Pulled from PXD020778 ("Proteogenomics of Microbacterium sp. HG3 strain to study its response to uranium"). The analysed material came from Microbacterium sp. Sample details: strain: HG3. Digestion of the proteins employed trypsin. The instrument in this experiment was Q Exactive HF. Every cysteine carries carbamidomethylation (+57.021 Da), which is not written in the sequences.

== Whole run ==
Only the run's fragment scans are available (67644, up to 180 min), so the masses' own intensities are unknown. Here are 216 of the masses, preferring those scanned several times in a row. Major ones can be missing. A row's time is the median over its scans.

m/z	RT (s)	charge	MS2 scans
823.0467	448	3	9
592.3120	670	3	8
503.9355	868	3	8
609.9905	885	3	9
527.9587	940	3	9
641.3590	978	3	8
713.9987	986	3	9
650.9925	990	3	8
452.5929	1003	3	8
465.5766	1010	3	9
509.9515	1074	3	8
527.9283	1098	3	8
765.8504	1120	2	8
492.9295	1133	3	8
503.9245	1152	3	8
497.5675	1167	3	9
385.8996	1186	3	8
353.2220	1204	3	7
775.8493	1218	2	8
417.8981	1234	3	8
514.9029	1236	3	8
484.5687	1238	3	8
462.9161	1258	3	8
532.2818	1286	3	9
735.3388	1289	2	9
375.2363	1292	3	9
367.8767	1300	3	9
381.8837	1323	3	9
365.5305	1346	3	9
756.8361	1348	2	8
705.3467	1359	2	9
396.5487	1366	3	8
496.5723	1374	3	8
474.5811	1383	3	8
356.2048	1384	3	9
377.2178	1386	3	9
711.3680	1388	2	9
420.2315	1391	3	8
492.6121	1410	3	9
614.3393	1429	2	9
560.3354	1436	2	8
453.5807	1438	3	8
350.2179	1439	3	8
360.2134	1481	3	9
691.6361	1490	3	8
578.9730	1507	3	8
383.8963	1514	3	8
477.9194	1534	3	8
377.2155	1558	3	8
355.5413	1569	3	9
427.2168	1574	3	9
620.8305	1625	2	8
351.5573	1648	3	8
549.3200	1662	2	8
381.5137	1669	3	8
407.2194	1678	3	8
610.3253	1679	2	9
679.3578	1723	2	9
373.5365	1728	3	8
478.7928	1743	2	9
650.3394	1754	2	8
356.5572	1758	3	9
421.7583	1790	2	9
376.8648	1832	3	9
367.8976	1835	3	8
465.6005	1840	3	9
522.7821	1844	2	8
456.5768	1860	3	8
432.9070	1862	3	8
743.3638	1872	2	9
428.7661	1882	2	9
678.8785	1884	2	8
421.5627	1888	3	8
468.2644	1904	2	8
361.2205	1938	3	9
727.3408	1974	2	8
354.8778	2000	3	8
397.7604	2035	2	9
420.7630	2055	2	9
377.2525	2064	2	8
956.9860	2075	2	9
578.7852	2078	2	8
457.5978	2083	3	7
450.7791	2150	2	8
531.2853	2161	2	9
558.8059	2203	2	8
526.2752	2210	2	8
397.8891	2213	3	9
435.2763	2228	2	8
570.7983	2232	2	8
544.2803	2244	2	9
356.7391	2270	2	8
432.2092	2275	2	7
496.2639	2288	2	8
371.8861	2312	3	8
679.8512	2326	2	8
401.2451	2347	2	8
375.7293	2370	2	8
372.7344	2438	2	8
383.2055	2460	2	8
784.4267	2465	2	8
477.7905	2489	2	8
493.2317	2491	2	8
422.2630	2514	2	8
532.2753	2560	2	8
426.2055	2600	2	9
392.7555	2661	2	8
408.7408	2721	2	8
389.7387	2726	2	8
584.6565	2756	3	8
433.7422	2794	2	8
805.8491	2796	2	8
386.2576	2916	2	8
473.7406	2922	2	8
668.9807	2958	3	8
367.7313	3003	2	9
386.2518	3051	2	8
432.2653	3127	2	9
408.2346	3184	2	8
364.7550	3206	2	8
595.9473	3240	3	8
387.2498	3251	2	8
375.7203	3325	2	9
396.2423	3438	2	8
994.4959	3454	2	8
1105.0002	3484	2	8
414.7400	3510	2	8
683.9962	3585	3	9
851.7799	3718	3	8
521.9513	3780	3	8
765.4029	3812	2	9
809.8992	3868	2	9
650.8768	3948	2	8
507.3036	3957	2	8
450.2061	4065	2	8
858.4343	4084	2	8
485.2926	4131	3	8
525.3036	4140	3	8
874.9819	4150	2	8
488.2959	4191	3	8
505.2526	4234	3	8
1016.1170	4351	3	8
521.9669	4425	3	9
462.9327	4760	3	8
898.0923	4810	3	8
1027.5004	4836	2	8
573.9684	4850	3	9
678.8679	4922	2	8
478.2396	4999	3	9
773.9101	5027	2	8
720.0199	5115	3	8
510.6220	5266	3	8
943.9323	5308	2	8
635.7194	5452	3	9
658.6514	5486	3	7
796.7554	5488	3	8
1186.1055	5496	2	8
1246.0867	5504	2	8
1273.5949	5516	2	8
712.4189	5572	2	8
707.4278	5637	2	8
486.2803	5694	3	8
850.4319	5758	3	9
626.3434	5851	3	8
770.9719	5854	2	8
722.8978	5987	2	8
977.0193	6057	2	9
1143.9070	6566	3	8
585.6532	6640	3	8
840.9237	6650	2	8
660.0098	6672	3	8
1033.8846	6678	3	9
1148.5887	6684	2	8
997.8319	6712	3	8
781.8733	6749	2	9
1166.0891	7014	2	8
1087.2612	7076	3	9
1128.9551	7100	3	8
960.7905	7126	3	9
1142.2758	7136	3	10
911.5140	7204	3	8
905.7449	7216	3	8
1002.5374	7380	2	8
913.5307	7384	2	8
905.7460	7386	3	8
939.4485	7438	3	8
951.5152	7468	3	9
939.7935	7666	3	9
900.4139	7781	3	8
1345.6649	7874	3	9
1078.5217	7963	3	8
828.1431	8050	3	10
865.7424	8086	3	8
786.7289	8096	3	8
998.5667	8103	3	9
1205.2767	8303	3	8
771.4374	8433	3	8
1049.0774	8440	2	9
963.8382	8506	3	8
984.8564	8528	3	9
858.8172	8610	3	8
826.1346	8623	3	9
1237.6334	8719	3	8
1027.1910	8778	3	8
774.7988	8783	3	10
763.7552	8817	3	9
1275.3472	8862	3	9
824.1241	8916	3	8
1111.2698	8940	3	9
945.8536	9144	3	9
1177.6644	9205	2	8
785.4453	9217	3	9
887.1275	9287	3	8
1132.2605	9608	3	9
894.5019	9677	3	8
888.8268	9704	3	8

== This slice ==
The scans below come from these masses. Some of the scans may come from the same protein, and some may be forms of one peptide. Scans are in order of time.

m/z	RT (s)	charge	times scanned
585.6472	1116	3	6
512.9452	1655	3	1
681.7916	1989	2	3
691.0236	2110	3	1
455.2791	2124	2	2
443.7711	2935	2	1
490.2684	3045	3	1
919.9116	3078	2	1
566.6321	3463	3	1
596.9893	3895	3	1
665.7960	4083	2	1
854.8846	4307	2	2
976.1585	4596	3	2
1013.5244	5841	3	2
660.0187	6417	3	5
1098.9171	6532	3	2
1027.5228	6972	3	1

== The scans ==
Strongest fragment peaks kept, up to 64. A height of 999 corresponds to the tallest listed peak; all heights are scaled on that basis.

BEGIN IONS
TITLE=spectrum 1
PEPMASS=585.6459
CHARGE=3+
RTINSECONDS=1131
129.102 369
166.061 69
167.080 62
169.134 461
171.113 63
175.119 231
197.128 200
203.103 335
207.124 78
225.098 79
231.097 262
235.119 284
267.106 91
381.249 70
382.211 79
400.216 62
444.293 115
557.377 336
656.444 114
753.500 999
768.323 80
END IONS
Fragment assignments:
m/z 169.134: int. PV-CO
m/z 171.113: int. AV
m/z 175.119: y1
m/z 197.128: int. PV
m/z 203.103: a2
m/z 207.124: int. PH-CO
m/z 225.098: int. HS
m/z 231.097: b2
m/z 235.119: int. PH
m/z 267.106: int. EH
m/z 381.249: int. PVIA
m/z 444.293: y4
m/z 557.377: y5
m/z 656.444: y6
m/z 753.500: y7
m/z 768.323: b7
Best hit: TEEHSPSPHPVIAVVR
Assignment confidence: 0.90

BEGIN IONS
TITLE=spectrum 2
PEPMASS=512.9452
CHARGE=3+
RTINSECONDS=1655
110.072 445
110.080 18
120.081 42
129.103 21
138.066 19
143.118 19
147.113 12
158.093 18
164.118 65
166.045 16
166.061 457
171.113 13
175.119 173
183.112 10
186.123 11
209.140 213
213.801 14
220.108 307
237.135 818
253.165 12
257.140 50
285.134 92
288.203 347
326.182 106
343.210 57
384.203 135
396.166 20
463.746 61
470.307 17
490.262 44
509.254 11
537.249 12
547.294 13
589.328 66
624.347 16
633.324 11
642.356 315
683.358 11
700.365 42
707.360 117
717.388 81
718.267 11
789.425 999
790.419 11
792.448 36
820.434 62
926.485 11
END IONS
Fragment assignments:
m/z 110.072: imm(H)
m/z 158.093: y1-NH3
m/z 175.119: y1
m/z 288.203: y2
m/z 490.262: y4
m/z 509.254: a5
m/z 537.249: b5
m/z 589.328: y5
m/z 700.365: y6-NH3
m/z 707.360: b7
m/z 717.388: y6
m/z 792.448: a8
m/z 820.434: b8
Best hit: HGRGELGIQVSDIR
Assignment confidence: 0.99
Looks chimeric with: VHFEGLPAR, charge 2, m/z 513.28; its peaks: b2 237.135, y3 343.210, b3 384.203, y6 642.356, y7 789.425, y8 926.485

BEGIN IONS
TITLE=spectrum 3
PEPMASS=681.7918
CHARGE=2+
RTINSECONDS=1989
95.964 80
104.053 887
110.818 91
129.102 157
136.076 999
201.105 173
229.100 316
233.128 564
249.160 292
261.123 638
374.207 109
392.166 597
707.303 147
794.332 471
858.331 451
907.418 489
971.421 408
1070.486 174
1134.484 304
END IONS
Fragment assignments:
m/z 104.053: imm(M)
m/z 129.102: y1-H2O
m/z 136.076: imm(Y)
m/z 201.105: a2
m/z 229.100: b2
m/z 233.128: int. PY-CO
m/z 261.123: int. PY
m/z 374.207: int. PYL
m/z 392.166: b3
m/z 707.303: b6
m/z 794.332: y7-CH4SO
m/z 858.331: y7
m/z 907.418: y8-CH4SO
m/z 971.421: y8
m/z 1070.486: y9-CH4SO
m/z 1134.484: y9
Best hit: MPYLSDM(+15.99)M(+15.99)NTK
Assignment confidence: 0.90

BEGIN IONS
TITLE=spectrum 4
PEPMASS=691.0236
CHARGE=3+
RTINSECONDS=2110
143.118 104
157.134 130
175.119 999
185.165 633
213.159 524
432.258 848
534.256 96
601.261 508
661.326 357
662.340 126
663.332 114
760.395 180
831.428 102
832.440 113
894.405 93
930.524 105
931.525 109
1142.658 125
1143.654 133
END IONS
Fragment assignments:
m/z 175.119: y1
m/z 185.165: int. IV-CO
m/z 213.159: int. IV
m/z 432.258: y4
m/z 601.261: b5
m/z 661.326: y7
m/z 760.395: y8
m/z 831.428: y9
m/z 1142.658: y12
m/z 1143.654: y12 isotope
Best hit: EAREDGRDIVVAVGGDGTVR
Assignment confidence: 0.90

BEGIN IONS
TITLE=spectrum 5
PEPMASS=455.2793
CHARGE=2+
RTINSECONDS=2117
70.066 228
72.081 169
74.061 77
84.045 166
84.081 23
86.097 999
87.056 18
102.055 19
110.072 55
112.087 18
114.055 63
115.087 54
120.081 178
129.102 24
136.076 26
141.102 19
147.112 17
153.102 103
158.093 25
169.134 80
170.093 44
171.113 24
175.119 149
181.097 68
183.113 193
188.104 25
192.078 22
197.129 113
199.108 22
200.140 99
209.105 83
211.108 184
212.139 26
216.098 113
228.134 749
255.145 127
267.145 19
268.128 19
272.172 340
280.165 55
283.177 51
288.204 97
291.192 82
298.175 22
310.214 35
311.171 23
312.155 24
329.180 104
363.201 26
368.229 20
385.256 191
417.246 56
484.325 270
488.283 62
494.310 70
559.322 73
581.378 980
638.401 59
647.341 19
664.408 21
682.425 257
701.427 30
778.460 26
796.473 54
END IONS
Fragment assignments:
m/z 70.066: imm(P)
m/z 72.081: imm(V)
m/z 74.061: imm(T)
m/z 86.097: imm(L/I)
m/z 87.056: imm(N)
m/z 112.087: imm(R-NH3)
m/z 158.093: y1-NH3
m/z 169.134: int. PV-CO
m/z 171.113: int. TP-CO
m/z 175.119: y1
m/z 181.097: int. TP-H2O
m/z 188.104: int. NT-CO
m/z 197.129: int. PV
m/z 199.108: int. TP
m/z 200.140: a2
m/z 211.108: b2-NH3
m/z 216.098: int. NT
m/z 228.134: b2
m/z 255.145: y2-NH3
m/z 272.172: y2
m/z 280.165: int. TPV-H2O
m/z 291.192: y5^2
m/z 298.175: int. TPV
m/z 310.214: int. PVI
m/z 311.171: b3-H2O
m/z 312.155: b3-NH3
m/z 329.180: b3
m/z 368.229: y3-NH3
m/z 385.256: y3
m/z 484.325: y4
m/z 581.378: y5
m/z 682.425: y6
m/z 778.460: y7-H2O
m/z 796.473: y7
Best hit: LNTPVIPR
Assignment confidence: 0.99

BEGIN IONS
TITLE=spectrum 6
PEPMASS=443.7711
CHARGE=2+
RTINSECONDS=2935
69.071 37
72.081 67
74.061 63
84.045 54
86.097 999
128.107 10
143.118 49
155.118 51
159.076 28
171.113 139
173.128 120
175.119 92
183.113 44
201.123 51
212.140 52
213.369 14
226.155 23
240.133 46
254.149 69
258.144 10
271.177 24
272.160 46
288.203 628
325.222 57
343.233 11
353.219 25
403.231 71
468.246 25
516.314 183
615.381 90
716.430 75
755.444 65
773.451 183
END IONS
Fragment assignments:
m/z 72.081: imm(V)
m/z 74.061: imm(T)
m/z 86.097: imm(L/I)
m/z 143.118: a2
m/z 159.076: int. GT
m/z 171.113: b2
m/z 173.128: int. TV-CO
m/z 175.119: y1
m/z 183.113: int. TV-H2O
m/z 201.123: int. TV
m/z 240.133: int. GTV-H2O
m/z 254.149: b3-H2O
m/z 258.144: int. GTV
m/z 271.177: y2-NH3
m/z 272.160: b3
m/z 288.203: y2
m/z 353.219: b4-H2O
m/z 403.231: y3
m/z 516.314: y4
m/z 615.381: y5
m/z 716.430: y6
m/z 755.444: y7-H2O
m/z 773.451: y7
Best hit: IGTVIDLR
Assignment confidence: 0.99
From: Tyrosine-protein phosphatase (PWF71_13895, A0AAJ5SIA7, Microbacterium maritypicum)

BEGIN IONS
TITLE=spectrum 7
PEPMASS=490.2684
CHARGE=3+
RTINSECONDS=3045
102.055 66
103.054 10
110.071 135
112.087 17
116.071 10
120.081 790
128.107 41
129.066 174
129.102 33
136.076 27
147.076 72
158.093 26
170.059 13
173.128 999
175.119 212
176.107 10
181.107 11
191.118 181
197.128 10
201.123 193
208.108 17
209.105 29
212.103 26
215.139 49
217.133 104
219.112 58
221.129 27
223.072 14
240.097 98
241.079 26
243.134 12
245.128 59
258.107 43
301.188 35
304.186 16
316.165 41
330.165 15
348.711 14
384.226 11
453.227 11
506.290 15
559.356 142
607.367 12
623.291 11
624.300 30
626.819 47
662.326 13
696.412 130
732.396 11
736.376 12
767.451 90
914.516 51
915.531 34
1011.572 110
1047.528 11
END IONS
Fragment assignments:
m/z 102.055: imm(E)
m/z 110.071: imm(H)
m/z 112.087: imm(R-NH3)
m/z 120.081: imm(F)
m/z 158.093: y1-NH3
m/z 173.128: a2
m/z 175.119: y1
m/z 181.107: int. AH-CO
m/z 191.118: int. FA-CO
m/z 197.128: int. TL-H2O
m/z 201.123: b2
m/z 209.105: int. AH
m/z 215.139: int. TL
m/z 217.133: int. PF-CO
m/z 219.112: int. FA
m/z 240.097: int. EQ-H2O
m/z 243.134: int. LE
m/z 245.128: int. PF
m/z 258.107: int. EQ
m/z 316.165: int. PFA
m/z 330.165: b3
m/z 348.711: y6^2
m/z 384.226: y7^2
m/z 453.227: int. PFAH
m/z 506.290: y9^2
m/z 559.356: y5
m/z 696.412: y6
m/z 767.451: y7
m/z 914.516: y8
m/z 1011.572: y9
Best hit: SLEQPFAHGTLLR
Assignment confidence: 0.99
From: Thioredoxin domain-containing protein (F6W70_04505, A0AAD3X437, Microbacterium maritypicum)

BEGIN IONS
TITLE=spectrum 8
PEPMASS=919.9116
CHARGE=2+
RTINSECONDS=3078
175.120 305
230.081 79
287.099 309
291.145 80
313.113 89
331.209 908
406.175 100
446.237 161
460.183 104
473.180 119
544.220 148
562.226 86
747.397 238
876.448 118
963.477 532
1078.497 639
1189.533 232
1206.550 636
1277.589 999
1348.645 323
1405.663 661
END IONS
Fragment assignments:
m/z 175.120: y1
m/z 230.081: b3
m/z 287.099: b4
m/z 331.209: y3
m/z 446.237: y4
m/z 473.180: b6-H2O
m/z 544.220: b7-H2O
m/z 562.226: b7
m/z 747.397: y7
m/z 876.448: y8
m/z 963.477: y9
m/z 1078.497: y10
m/z 1189.533: y11-NH3
m/z 1206.550: y11
m/z 1277.589: y12
m/z 1348.645: y13
m/z 1405.663: y14
Best hit: DGGGFGAAQDSESTIDGVR
Assignment confidence: 0.99
From: Thioredoxin domain-containing protein (F6W70_04505, A0AAD3X437, Microbacterium maritypicum)

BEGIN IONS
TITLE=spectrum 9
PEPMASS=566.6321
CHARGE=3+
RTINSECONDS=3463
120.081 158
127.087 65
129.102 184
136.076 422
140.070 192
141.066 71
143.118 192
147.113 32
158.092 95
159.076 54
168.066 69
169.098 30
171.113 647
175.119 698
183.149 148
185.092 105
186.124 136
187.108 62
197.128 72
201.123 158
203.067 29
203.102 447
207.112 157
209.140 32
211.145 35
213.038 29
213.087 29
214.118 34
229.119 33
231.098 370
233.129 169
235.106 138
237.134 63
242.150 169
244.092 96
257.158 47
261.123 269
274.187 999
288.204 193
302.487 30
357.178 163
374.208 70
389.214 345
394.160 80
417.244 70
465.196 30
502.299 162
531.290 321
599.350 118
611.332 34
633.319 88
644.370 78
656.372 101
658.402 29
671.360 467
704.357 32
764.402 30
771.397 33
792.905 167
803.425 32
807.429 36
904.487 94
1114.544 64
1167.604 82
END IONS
Fragment assignments:
m/z 143.118: a2
m/z 158.092: y1-NH3
m/z 171.113: b2
m/z 175.119: y1
m/z 242.150: b3
m/z 244.092: int. GAD
m/z 357.178: b4
m/z 417.244: y3
m/z 633.319: y5
m/z 671.360: y12^2
m/z 704.357: y6
m/z 792.905: y15^2
m/z 803.425: y7
m/z 1114.544: y10-NH3
Best hit: LGADPLGDRVASELER
Assignment confidence: 0.99

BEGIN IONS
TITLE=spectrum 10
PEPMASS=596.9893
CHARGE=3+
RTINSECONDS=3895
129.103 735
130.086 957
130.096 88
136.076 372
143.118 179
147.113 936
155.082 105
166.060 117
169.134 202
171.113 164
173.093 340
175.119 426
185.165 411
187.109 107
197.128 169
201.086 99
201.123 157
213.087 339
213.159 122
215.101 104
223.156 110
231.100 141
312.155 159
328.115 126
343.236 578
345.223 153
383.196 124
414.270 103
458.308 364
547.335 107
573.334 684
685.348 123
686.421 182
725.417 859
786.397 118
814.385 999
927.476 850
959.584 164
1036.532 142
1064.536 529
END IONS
Fragment assignments:
m/z 129.103: y1-H2O
m/z 130.086: y1-NH3
m/z 143.118: int. VA-CO
m/z 147.113: y1
m/z 169.134: int. PV-CO
m/z 171.113: int. VA
m/z 187.109: int. DV-CO
m/z 197.128: int. PV
m/z 213.087: int. PD
m/z 215.101: int. DV
m/z 312.155: int. PDV
m/z 343.236: y3
m/z 414.270: y4
m/z 685.348: b5
m/z 725.417: y7
m/z 786.397: a6
m/z 814.385: b6
m/z 927.476: b7
m/z 1036.532: a8
m/z 1064.536: b8
Best hit: RFSFFELHPDVAPVK
Assignment confidence: 0.99

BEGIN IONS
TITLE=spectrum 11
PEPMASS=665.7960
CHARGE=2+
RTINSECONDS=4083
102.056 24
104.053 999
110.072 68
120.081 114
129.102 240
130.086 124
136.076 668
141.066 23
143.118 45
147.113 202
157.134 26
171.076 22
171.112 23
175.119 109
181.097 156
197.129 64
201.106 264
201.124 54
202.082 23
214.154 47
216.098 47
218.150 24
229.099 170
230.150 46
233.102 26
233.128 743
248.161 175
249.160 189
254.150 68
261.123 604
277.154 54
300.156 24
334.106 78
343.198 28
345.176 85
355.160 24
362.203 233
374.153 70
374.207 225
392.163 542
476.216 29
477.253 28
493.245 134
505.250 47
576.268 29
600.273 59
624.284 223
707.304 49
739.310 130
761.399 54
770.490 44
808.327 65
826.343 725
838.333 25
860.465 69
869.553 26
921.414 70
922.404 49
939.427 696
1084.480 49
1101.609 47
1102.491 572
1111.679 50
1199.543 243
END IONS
Against scan 3, this peptide measures about 31.99 Da lighter. Shared peaks include scan 3's b2, b3 and b6. Shifted by that mass: scan 3's y7 to 826.343, y8 to 939.427, y9 to 1102.491.
Fragment assignments:
m/z 104.053: imm(M)
m/z 129.102: y1-H2O
m/z 130.086: y1-NH3
m/z 136.076: imm(Y)
m/z 147.113: y1
m/z 201.106: a2
m/z 201.124: int. LS
m/z 216.098: int. NT
m/z 229.099: b2
m/z 230.150: y2-H2O
m/z 233.128: int. PY-CO
m/z 248.161: y2
m/z 249.160: int. YL-CO
m/z 261.123: int. PY
m/z 277.154: int. YL
m/z 334.106: int. SDM
m/z 345.176: y3-NH3
m/z 362.203: y3
m/z 374.153: b3-H2O
m/z 374.207: int. PYL
m/z 392.163: b3
m/z 476.216: y4-NH3
m/z 477.253: a4
m/z 493.245: y4
m/z 505.250: b4
m/z 576.268: int. PYLSD
m/z 600.273: y10^2
m/z 624.284: y5
m/z 707.304: b6
m/z 739.310: y6
m/z 808.327: y7-H2O
m/z 826.343: y7
m/z 921.414: y8-H2O
m/z 922.404: y8-NH3
m/z 939.427: y8
m/z 1084.480: y9-H2O
m/z 1102.491: y9
m/z 1199.543: y10
Best hit: MPYLSDMMNTK
Assignment confidence: 0.99

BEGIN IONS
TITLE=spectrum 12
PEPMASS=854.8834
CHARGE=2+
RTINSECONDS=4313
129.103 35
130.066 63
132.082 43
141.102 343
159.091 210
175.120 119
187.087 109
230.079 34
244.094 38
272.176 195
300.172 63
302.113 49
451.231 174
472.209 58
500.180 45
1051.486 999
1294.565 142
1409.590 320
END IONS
Fragment assignments:
m/z 159.091: imm(W)
m/z 175.120: y1
m/z 230.079: int. DGG
m/z 244.094: int. GGE
m/z 272.176: a2
m/z 300.172: b2
m/z 302.113: int. WD
m/z 451.231: y3
m/z 1051.486: y9
m/z 1294.565: y12
m/z 1409.590: y13
Best hit: LWDGGEPGPYADFER
Assignment confidence: 0.90

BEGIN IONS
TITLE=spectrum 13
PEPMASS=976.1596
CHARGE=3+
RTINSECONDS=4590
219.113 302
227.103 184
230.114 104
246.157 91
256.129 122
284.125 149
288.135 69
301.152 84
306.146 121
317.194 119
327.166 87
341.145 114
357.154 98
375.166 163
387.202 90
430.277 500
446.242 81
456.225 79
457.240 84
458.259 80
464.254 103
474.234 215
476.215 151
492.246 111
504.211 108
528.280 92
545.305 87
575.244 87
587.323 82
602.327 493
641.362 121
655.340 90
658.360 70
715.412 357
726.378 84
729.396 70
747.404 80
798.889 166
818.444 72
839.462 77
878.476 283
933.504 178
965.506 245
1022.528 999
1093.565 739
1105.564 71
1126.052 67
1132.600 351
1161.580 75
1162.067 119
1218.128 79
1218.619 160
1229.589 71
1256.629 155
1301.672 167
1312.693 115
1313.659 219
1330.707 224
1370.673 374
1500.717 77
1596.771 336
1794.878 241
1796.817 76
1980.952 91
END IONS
Fragment assignments:
m/z 219.113: b2
m/z 227.103: int. EP
m/z 246.157: y2
m/z 284.125: int. GEP
m/z 288.135: b3-H2O
m/z 306.146: b3
m/z 317.194: y3
m/z 341.145: int. PEGG
m/z 375.166: b4-H2O
m/z 430.277: y4
m/z 464.254: a5
m/z 474.234: b5-H2O
m/z 492.246: b5
m/z 504.211: int. PEGGY
m/z 528.280: y5-NH3
m/z 545.305: y5
m/z 575.244: int. PEGGYA
m/z 587.323: b6-H2O
m/z 602.327: y6
m/z 658.360: b7-H2O
m/z 715.412: y7
m/z 729.396: b8-H2O
m/z 747.404: b8
m/z 798.889: y16^2
m/z 818.444: b9
m/z 878.476: y8
m/z 965.506: y9
m/z 1022.528: y10
m/z 1093.565: y11
m/z 1126.052: y23^2
m/z 1132.600: b12
m/z 1161.580: y24^2
m/z 1218.128: y25^2
m/z 1218.619: y25^2 isotope
m/z 1256.629: y12
m/z 1312.693: b14-H2O
m/z 1313.659: y13
m/z 1330.707: b14
m/z 1370.673: y14
m/z 1596.771: y16
m/z 1794.878: y18
m/z 1980.952: y20
Best hit: FASSVLAAAKGEPTPEGGYAGSYIGDLAAR
Assignment confidence: 0.99

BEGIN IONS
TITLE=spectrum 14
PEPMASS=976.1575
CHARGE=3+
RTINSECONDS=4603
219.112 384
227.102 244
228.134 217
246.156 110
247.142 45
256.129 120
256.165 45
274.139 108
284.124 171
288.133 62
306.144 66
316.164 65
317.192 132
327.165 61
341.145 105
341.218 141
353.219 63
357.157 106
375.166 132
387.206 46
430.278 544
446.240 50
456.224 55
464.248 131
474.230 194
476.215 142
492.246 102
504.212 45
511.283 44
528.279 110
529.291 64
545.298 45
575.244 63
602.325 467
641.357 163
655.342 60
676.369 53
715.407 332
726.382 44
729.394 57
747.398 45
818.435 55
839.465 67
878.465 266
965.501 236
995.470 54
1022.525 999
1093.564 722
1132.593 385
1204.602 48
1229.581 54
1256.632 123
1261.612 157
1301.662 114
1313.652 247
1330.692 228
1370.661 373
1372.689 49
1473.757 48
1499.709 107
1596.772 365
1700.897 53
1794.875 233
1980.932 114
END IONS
Same precursor as scan 13 and at about the same time. Shared peaks include scan 13's y10, y11, y12, y13, y14, y16, y18 and y20.
Fragment assignments:
m/z 219.112: b2
m/z 227.102: int. EP
m/z 246.156: y2
m/z 256.129: int. SSV-H2O
m/z 256.165: int. LAA
m/z 274.139: int. SSV
m/z 284.124: int. GEP
m/z 288.133: b3-H2O
m/z 306.144: b3
m/z 317.192: y3
m/z 341.145: int. PEGG
m/z 375.166: b4-H2O
m/z 430.278: y4
m/z 464.248: a5
m/z 474.230: b5-H2O
m/z 492.246: b5
m/z 504.212: int. PEGGY
m/z 528.279: y5-NH3
m/z 545.298: y5
m/z 575.244: int. PEGGYA
m/z 602.325: y6
m/z 676.369: b7
m/z 715.407: y7
m/z 729.394: b8-H2O
m/z 747.398: b8
m/z 818.435: b9
m/z 878.465: y8
m/z 965.501: y9
m/z 1022.525: y10
m/z 1093.564: y11
m/z 1132.593: b12
m/z 1256.632: y12
m/z 1313.652: y13
m/z 1330.692: b14
m/z 1370.661: y14
m/z 1499.709: y15
m/z 1596.772: y16
m/z 1794.875: y18
m/z 1980.932: y20
Best hit: FASSVLAAAKGEPTPEGGYAGSYIGDLAAR
Assignment confidence: 0.99

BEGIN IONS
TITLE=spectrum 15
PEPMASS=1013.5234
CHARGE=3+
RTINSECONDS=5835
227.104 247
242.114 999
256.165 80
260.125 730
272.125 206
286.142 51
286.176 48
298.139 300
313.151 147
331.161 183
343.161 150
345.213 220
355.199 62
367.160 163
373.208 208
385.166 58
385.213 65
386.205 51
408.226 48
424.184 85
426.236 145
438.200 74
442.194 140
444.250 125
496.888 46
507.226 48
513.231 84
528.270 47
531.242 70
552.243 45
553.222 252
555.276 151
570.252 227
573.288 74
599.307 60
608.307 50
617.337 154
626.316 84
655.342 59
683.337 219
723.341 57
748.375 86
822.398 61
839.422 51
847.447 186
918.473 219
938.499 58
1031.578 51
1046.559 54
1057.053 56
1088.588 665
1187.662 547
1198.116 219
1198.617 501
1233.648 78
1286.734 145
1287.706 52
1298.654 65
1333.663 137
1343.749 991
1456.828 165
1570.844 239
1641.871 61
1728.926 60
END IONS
Fragment assignments:
m/z 242.114: b3-H2O
m/z 256.165: int. AIA
m/z 260.125: b3
m/z 272.125: int. AEA
m/z 286.176: int. TAI
m/z 345.213: a4
m/z 355.199: b4-H2O
m/z 373.208: b4
m/z 386.205: int. GIQS
m/z 426.236: b5-H2O
m/z 444.250: b5
m/z 555.276: b6-H2O
m/z 573.288: b6
m/z 626.316: b7-H2O
m/z 1198.116: y21^2
m/z 1198.617: y21^2 isotope
m/z 1233.648: y22^2
m/z 1333.663: y24^2
Best hit: STAIAEAPADTTEETGIQSFIVTFNIRR
Assignment confidence: 0.60
Alternatives: anything else, probability 0.40
Looks chimeric with: PEASANIGVVGLAVMGSNLAR, charge 2, m/z 1013.54; its peaks: b2 227.104, b3 298.139, b6 570.252, y6 617.337, b7 683.337, y7 748.375, b9 839.422, y8 847.447, b10 938.499, y11 1088.588, y12 1187.662, y13 1286.734, y14 1343.749, y15 1456.828

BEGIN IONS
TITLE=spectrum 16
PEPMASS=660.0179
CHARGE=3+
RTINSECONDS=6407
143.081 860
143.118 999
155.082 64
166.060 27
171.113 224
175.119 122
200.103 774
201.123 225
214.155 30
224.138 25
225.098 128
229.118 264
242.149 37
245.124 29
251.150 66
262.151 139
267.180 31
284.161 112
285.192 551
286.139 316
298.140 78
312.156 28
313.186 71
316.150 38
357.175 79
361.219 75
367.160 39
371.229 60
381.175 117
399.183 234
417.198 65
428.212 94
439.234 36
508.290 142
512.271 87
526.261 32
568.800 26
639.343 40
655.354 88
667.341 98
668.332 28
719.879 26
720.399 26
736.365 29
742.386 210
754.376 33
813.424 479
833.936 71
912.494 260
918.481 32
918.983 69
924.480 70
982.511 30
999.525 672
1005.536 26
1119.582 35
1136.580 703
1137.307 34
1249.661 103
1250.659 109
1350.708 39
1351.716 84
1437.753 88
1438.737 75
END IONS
Fragment assignments:
m/z 143.081: b2
m/z 143.118: int. GI-CO
m/z 171.113: int. GI
m/z 175.119: y1
m/z 200.103: b3
m/z 201.123: int. LS
m/z 225.098: int. HS
m/z 229.118: int. ID
m/z 242.149: int. AGI
m/z 245.124: y2-NH3
m/z 251.150: int. IH
m/z 262.151: y2
m/z 285.192: a4
m/z 286.139: int. GID
m/z 298.140: int. DLS-H2O
m/z 313.186: b4
m/z 316.150: int. DLS
m/z 357.175: int. AGID
m/z 361.219: y3
m/z 417.198: int. DLST
m/z 428.212: b5
m/z 508.290: y4
m/z 568.800: y10^2
m/z 655.354: y5
m/z 667.341: y12-NH3^2
m/z 742.386: y6
m/z 813.424: y7
m/z 912.494: y8
m/z 918.481: y17^2
m/z 982.511: y9-NH3
m/z 999.525: y9
m/z 1136.580: y10
m/z 1249.661: y11
m/z 1250.659: y11 isotope
m/z 1350.708: y12
m/z 1437.753: y13
Best hit: AAGIDLSTIHSVASFFVSR
Assignment confidence: 0.99
From: Transaldolase (tal, A0ACD4BAX5, Microbacterium maritypicum)

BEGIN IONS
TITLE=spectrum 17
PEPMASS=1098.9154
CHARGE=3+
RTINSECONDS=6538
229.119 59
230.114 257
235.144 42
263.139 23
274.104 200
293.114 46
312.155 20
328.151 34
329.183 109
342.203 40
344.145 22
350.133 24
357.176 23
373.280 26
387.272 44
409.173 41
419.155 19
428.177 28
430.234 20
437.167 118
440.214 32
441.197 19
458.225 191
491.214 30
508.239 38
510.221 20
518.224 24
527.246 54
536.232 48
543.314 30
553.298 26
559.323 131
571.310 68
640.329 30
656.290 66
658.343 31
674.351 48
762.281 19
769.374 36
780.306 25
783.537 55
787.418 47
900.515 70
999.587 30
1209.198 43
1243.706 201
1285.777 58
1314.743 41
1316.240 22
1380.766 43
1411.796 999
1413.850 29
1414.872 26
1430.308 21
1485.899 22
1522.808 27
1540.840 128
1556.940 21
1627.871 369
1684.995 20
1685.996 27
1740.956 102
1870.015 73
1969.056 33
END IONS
Fragment assignments:
m/z 274.104: b3
m/z 373.280: y3
m/z 409.173: a4
m/z 419.155: b4-H2O
m/z 437.167: b4
m/z 508.239: a5
m/z 518.224: b5-H2O
m/z 536.232: b5
m/z 780.306: b7
m/z 783.537: y7
m/z 1285.777: y12
m/z 1413.850: y13
m/z 1684.995: y16
m/z 1685.996: y16 isotope
Best hit: SGEYVEDVAELYAAIEAAKGETSKPSLIILK
Assignment confidence: 0.90

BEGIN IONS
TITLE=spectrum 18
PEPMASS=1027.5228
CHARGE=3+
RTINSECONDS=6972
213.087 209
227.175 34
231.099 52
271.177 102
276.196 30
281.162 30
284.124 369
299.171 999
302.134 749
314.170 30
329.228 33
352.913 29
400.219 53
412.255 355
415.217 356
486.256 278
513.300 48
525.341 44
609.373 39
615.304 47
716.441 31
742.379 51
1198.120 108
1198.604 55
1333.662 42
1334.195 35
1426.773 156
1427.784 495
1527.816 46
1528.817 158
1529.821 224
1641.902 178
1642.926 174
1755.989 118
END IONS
Fragment assignments:
m/z 213.087: b2-H2O
m/z 231.099: b2
m/z 284.124: b3-H2O
m/z 302.134: b3
m/z 314.170: int. IAE
m/z 400.219: int. TGIQ
m/z 415.217: b4
m/z 486.256: b5
m/z 615.304: b6
m/z 1198.120: y21^2
m/z 1333.662: y24^2
Best hit: (+42.01)-STAIAEAPADTTEETGIQSFIVTFNIRR
Assignment confidence: 0.60
Alternatives: anything else, probability 0.40
Looks chimeric with: NAIIITPSADLDLAVADLVK, charge 2, m/z 1026.58; its peaks: b3 299.171, b4 412.255, b5 525.341, y14 1426.773

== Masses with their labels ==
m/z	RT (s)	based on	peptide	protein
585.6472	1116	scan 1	TEEHSPSPHPVIAVVR	-
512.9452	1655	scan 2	HGRGELGIQVSDIR	-
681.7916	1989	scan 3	MPYLSDM(+15.99)M(+15.99)NTK	-
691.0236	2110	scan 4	EAREDGRDIVVAVGGDGTVR	-
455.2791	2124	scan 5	LNTPVIPR	-
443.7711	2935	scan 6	IGTVIDLR	Tyrosine-protein phosphatase (A0AAJ5SIA7)
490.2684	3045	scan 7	SLEQPFAHGTLLR	Thioredoxin domain-containing protein (A0AAD3X437)
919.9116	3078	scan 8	DGGGFGAAQDSESTIDGVR	Thioredoxin domain-containing protein (A0AAD3X437)
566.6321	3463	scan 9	LGADPLGDRVASELER	-
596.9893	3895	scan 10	RFSFFELHPDVAPVK	-
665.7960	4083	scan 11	MPYLSDMMNTK	-
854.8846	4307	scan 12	LWDGGEPGPYADFER	-
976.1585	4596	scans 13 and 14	FASSVLAAAKGEPTPEGGYAGSYIGDLAAR	-
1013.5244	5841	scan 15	STAIAEAPADTTEETGIQSFIVTFNIRR (uncertain)	-
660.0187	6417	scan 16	AAGIDLSTIHSVASFFVSR	tal
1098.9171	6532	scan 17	SGEYVEDVAELYAAIEAAKGETSKPSLIILK	-
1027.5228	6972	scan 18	(+42.01)-STAIAEAPADTTEETGIQSFIVTFNIRR (uncertain)	-

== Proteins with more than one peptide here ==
- Scans 7 and 8: 2 peptides of Thioredoxin domain-containing protein (F6W70_04505, A0AAD3X437, Microbacterium maritypicum). These scans cover residues 299-317 and 502-514 of its 600 residues.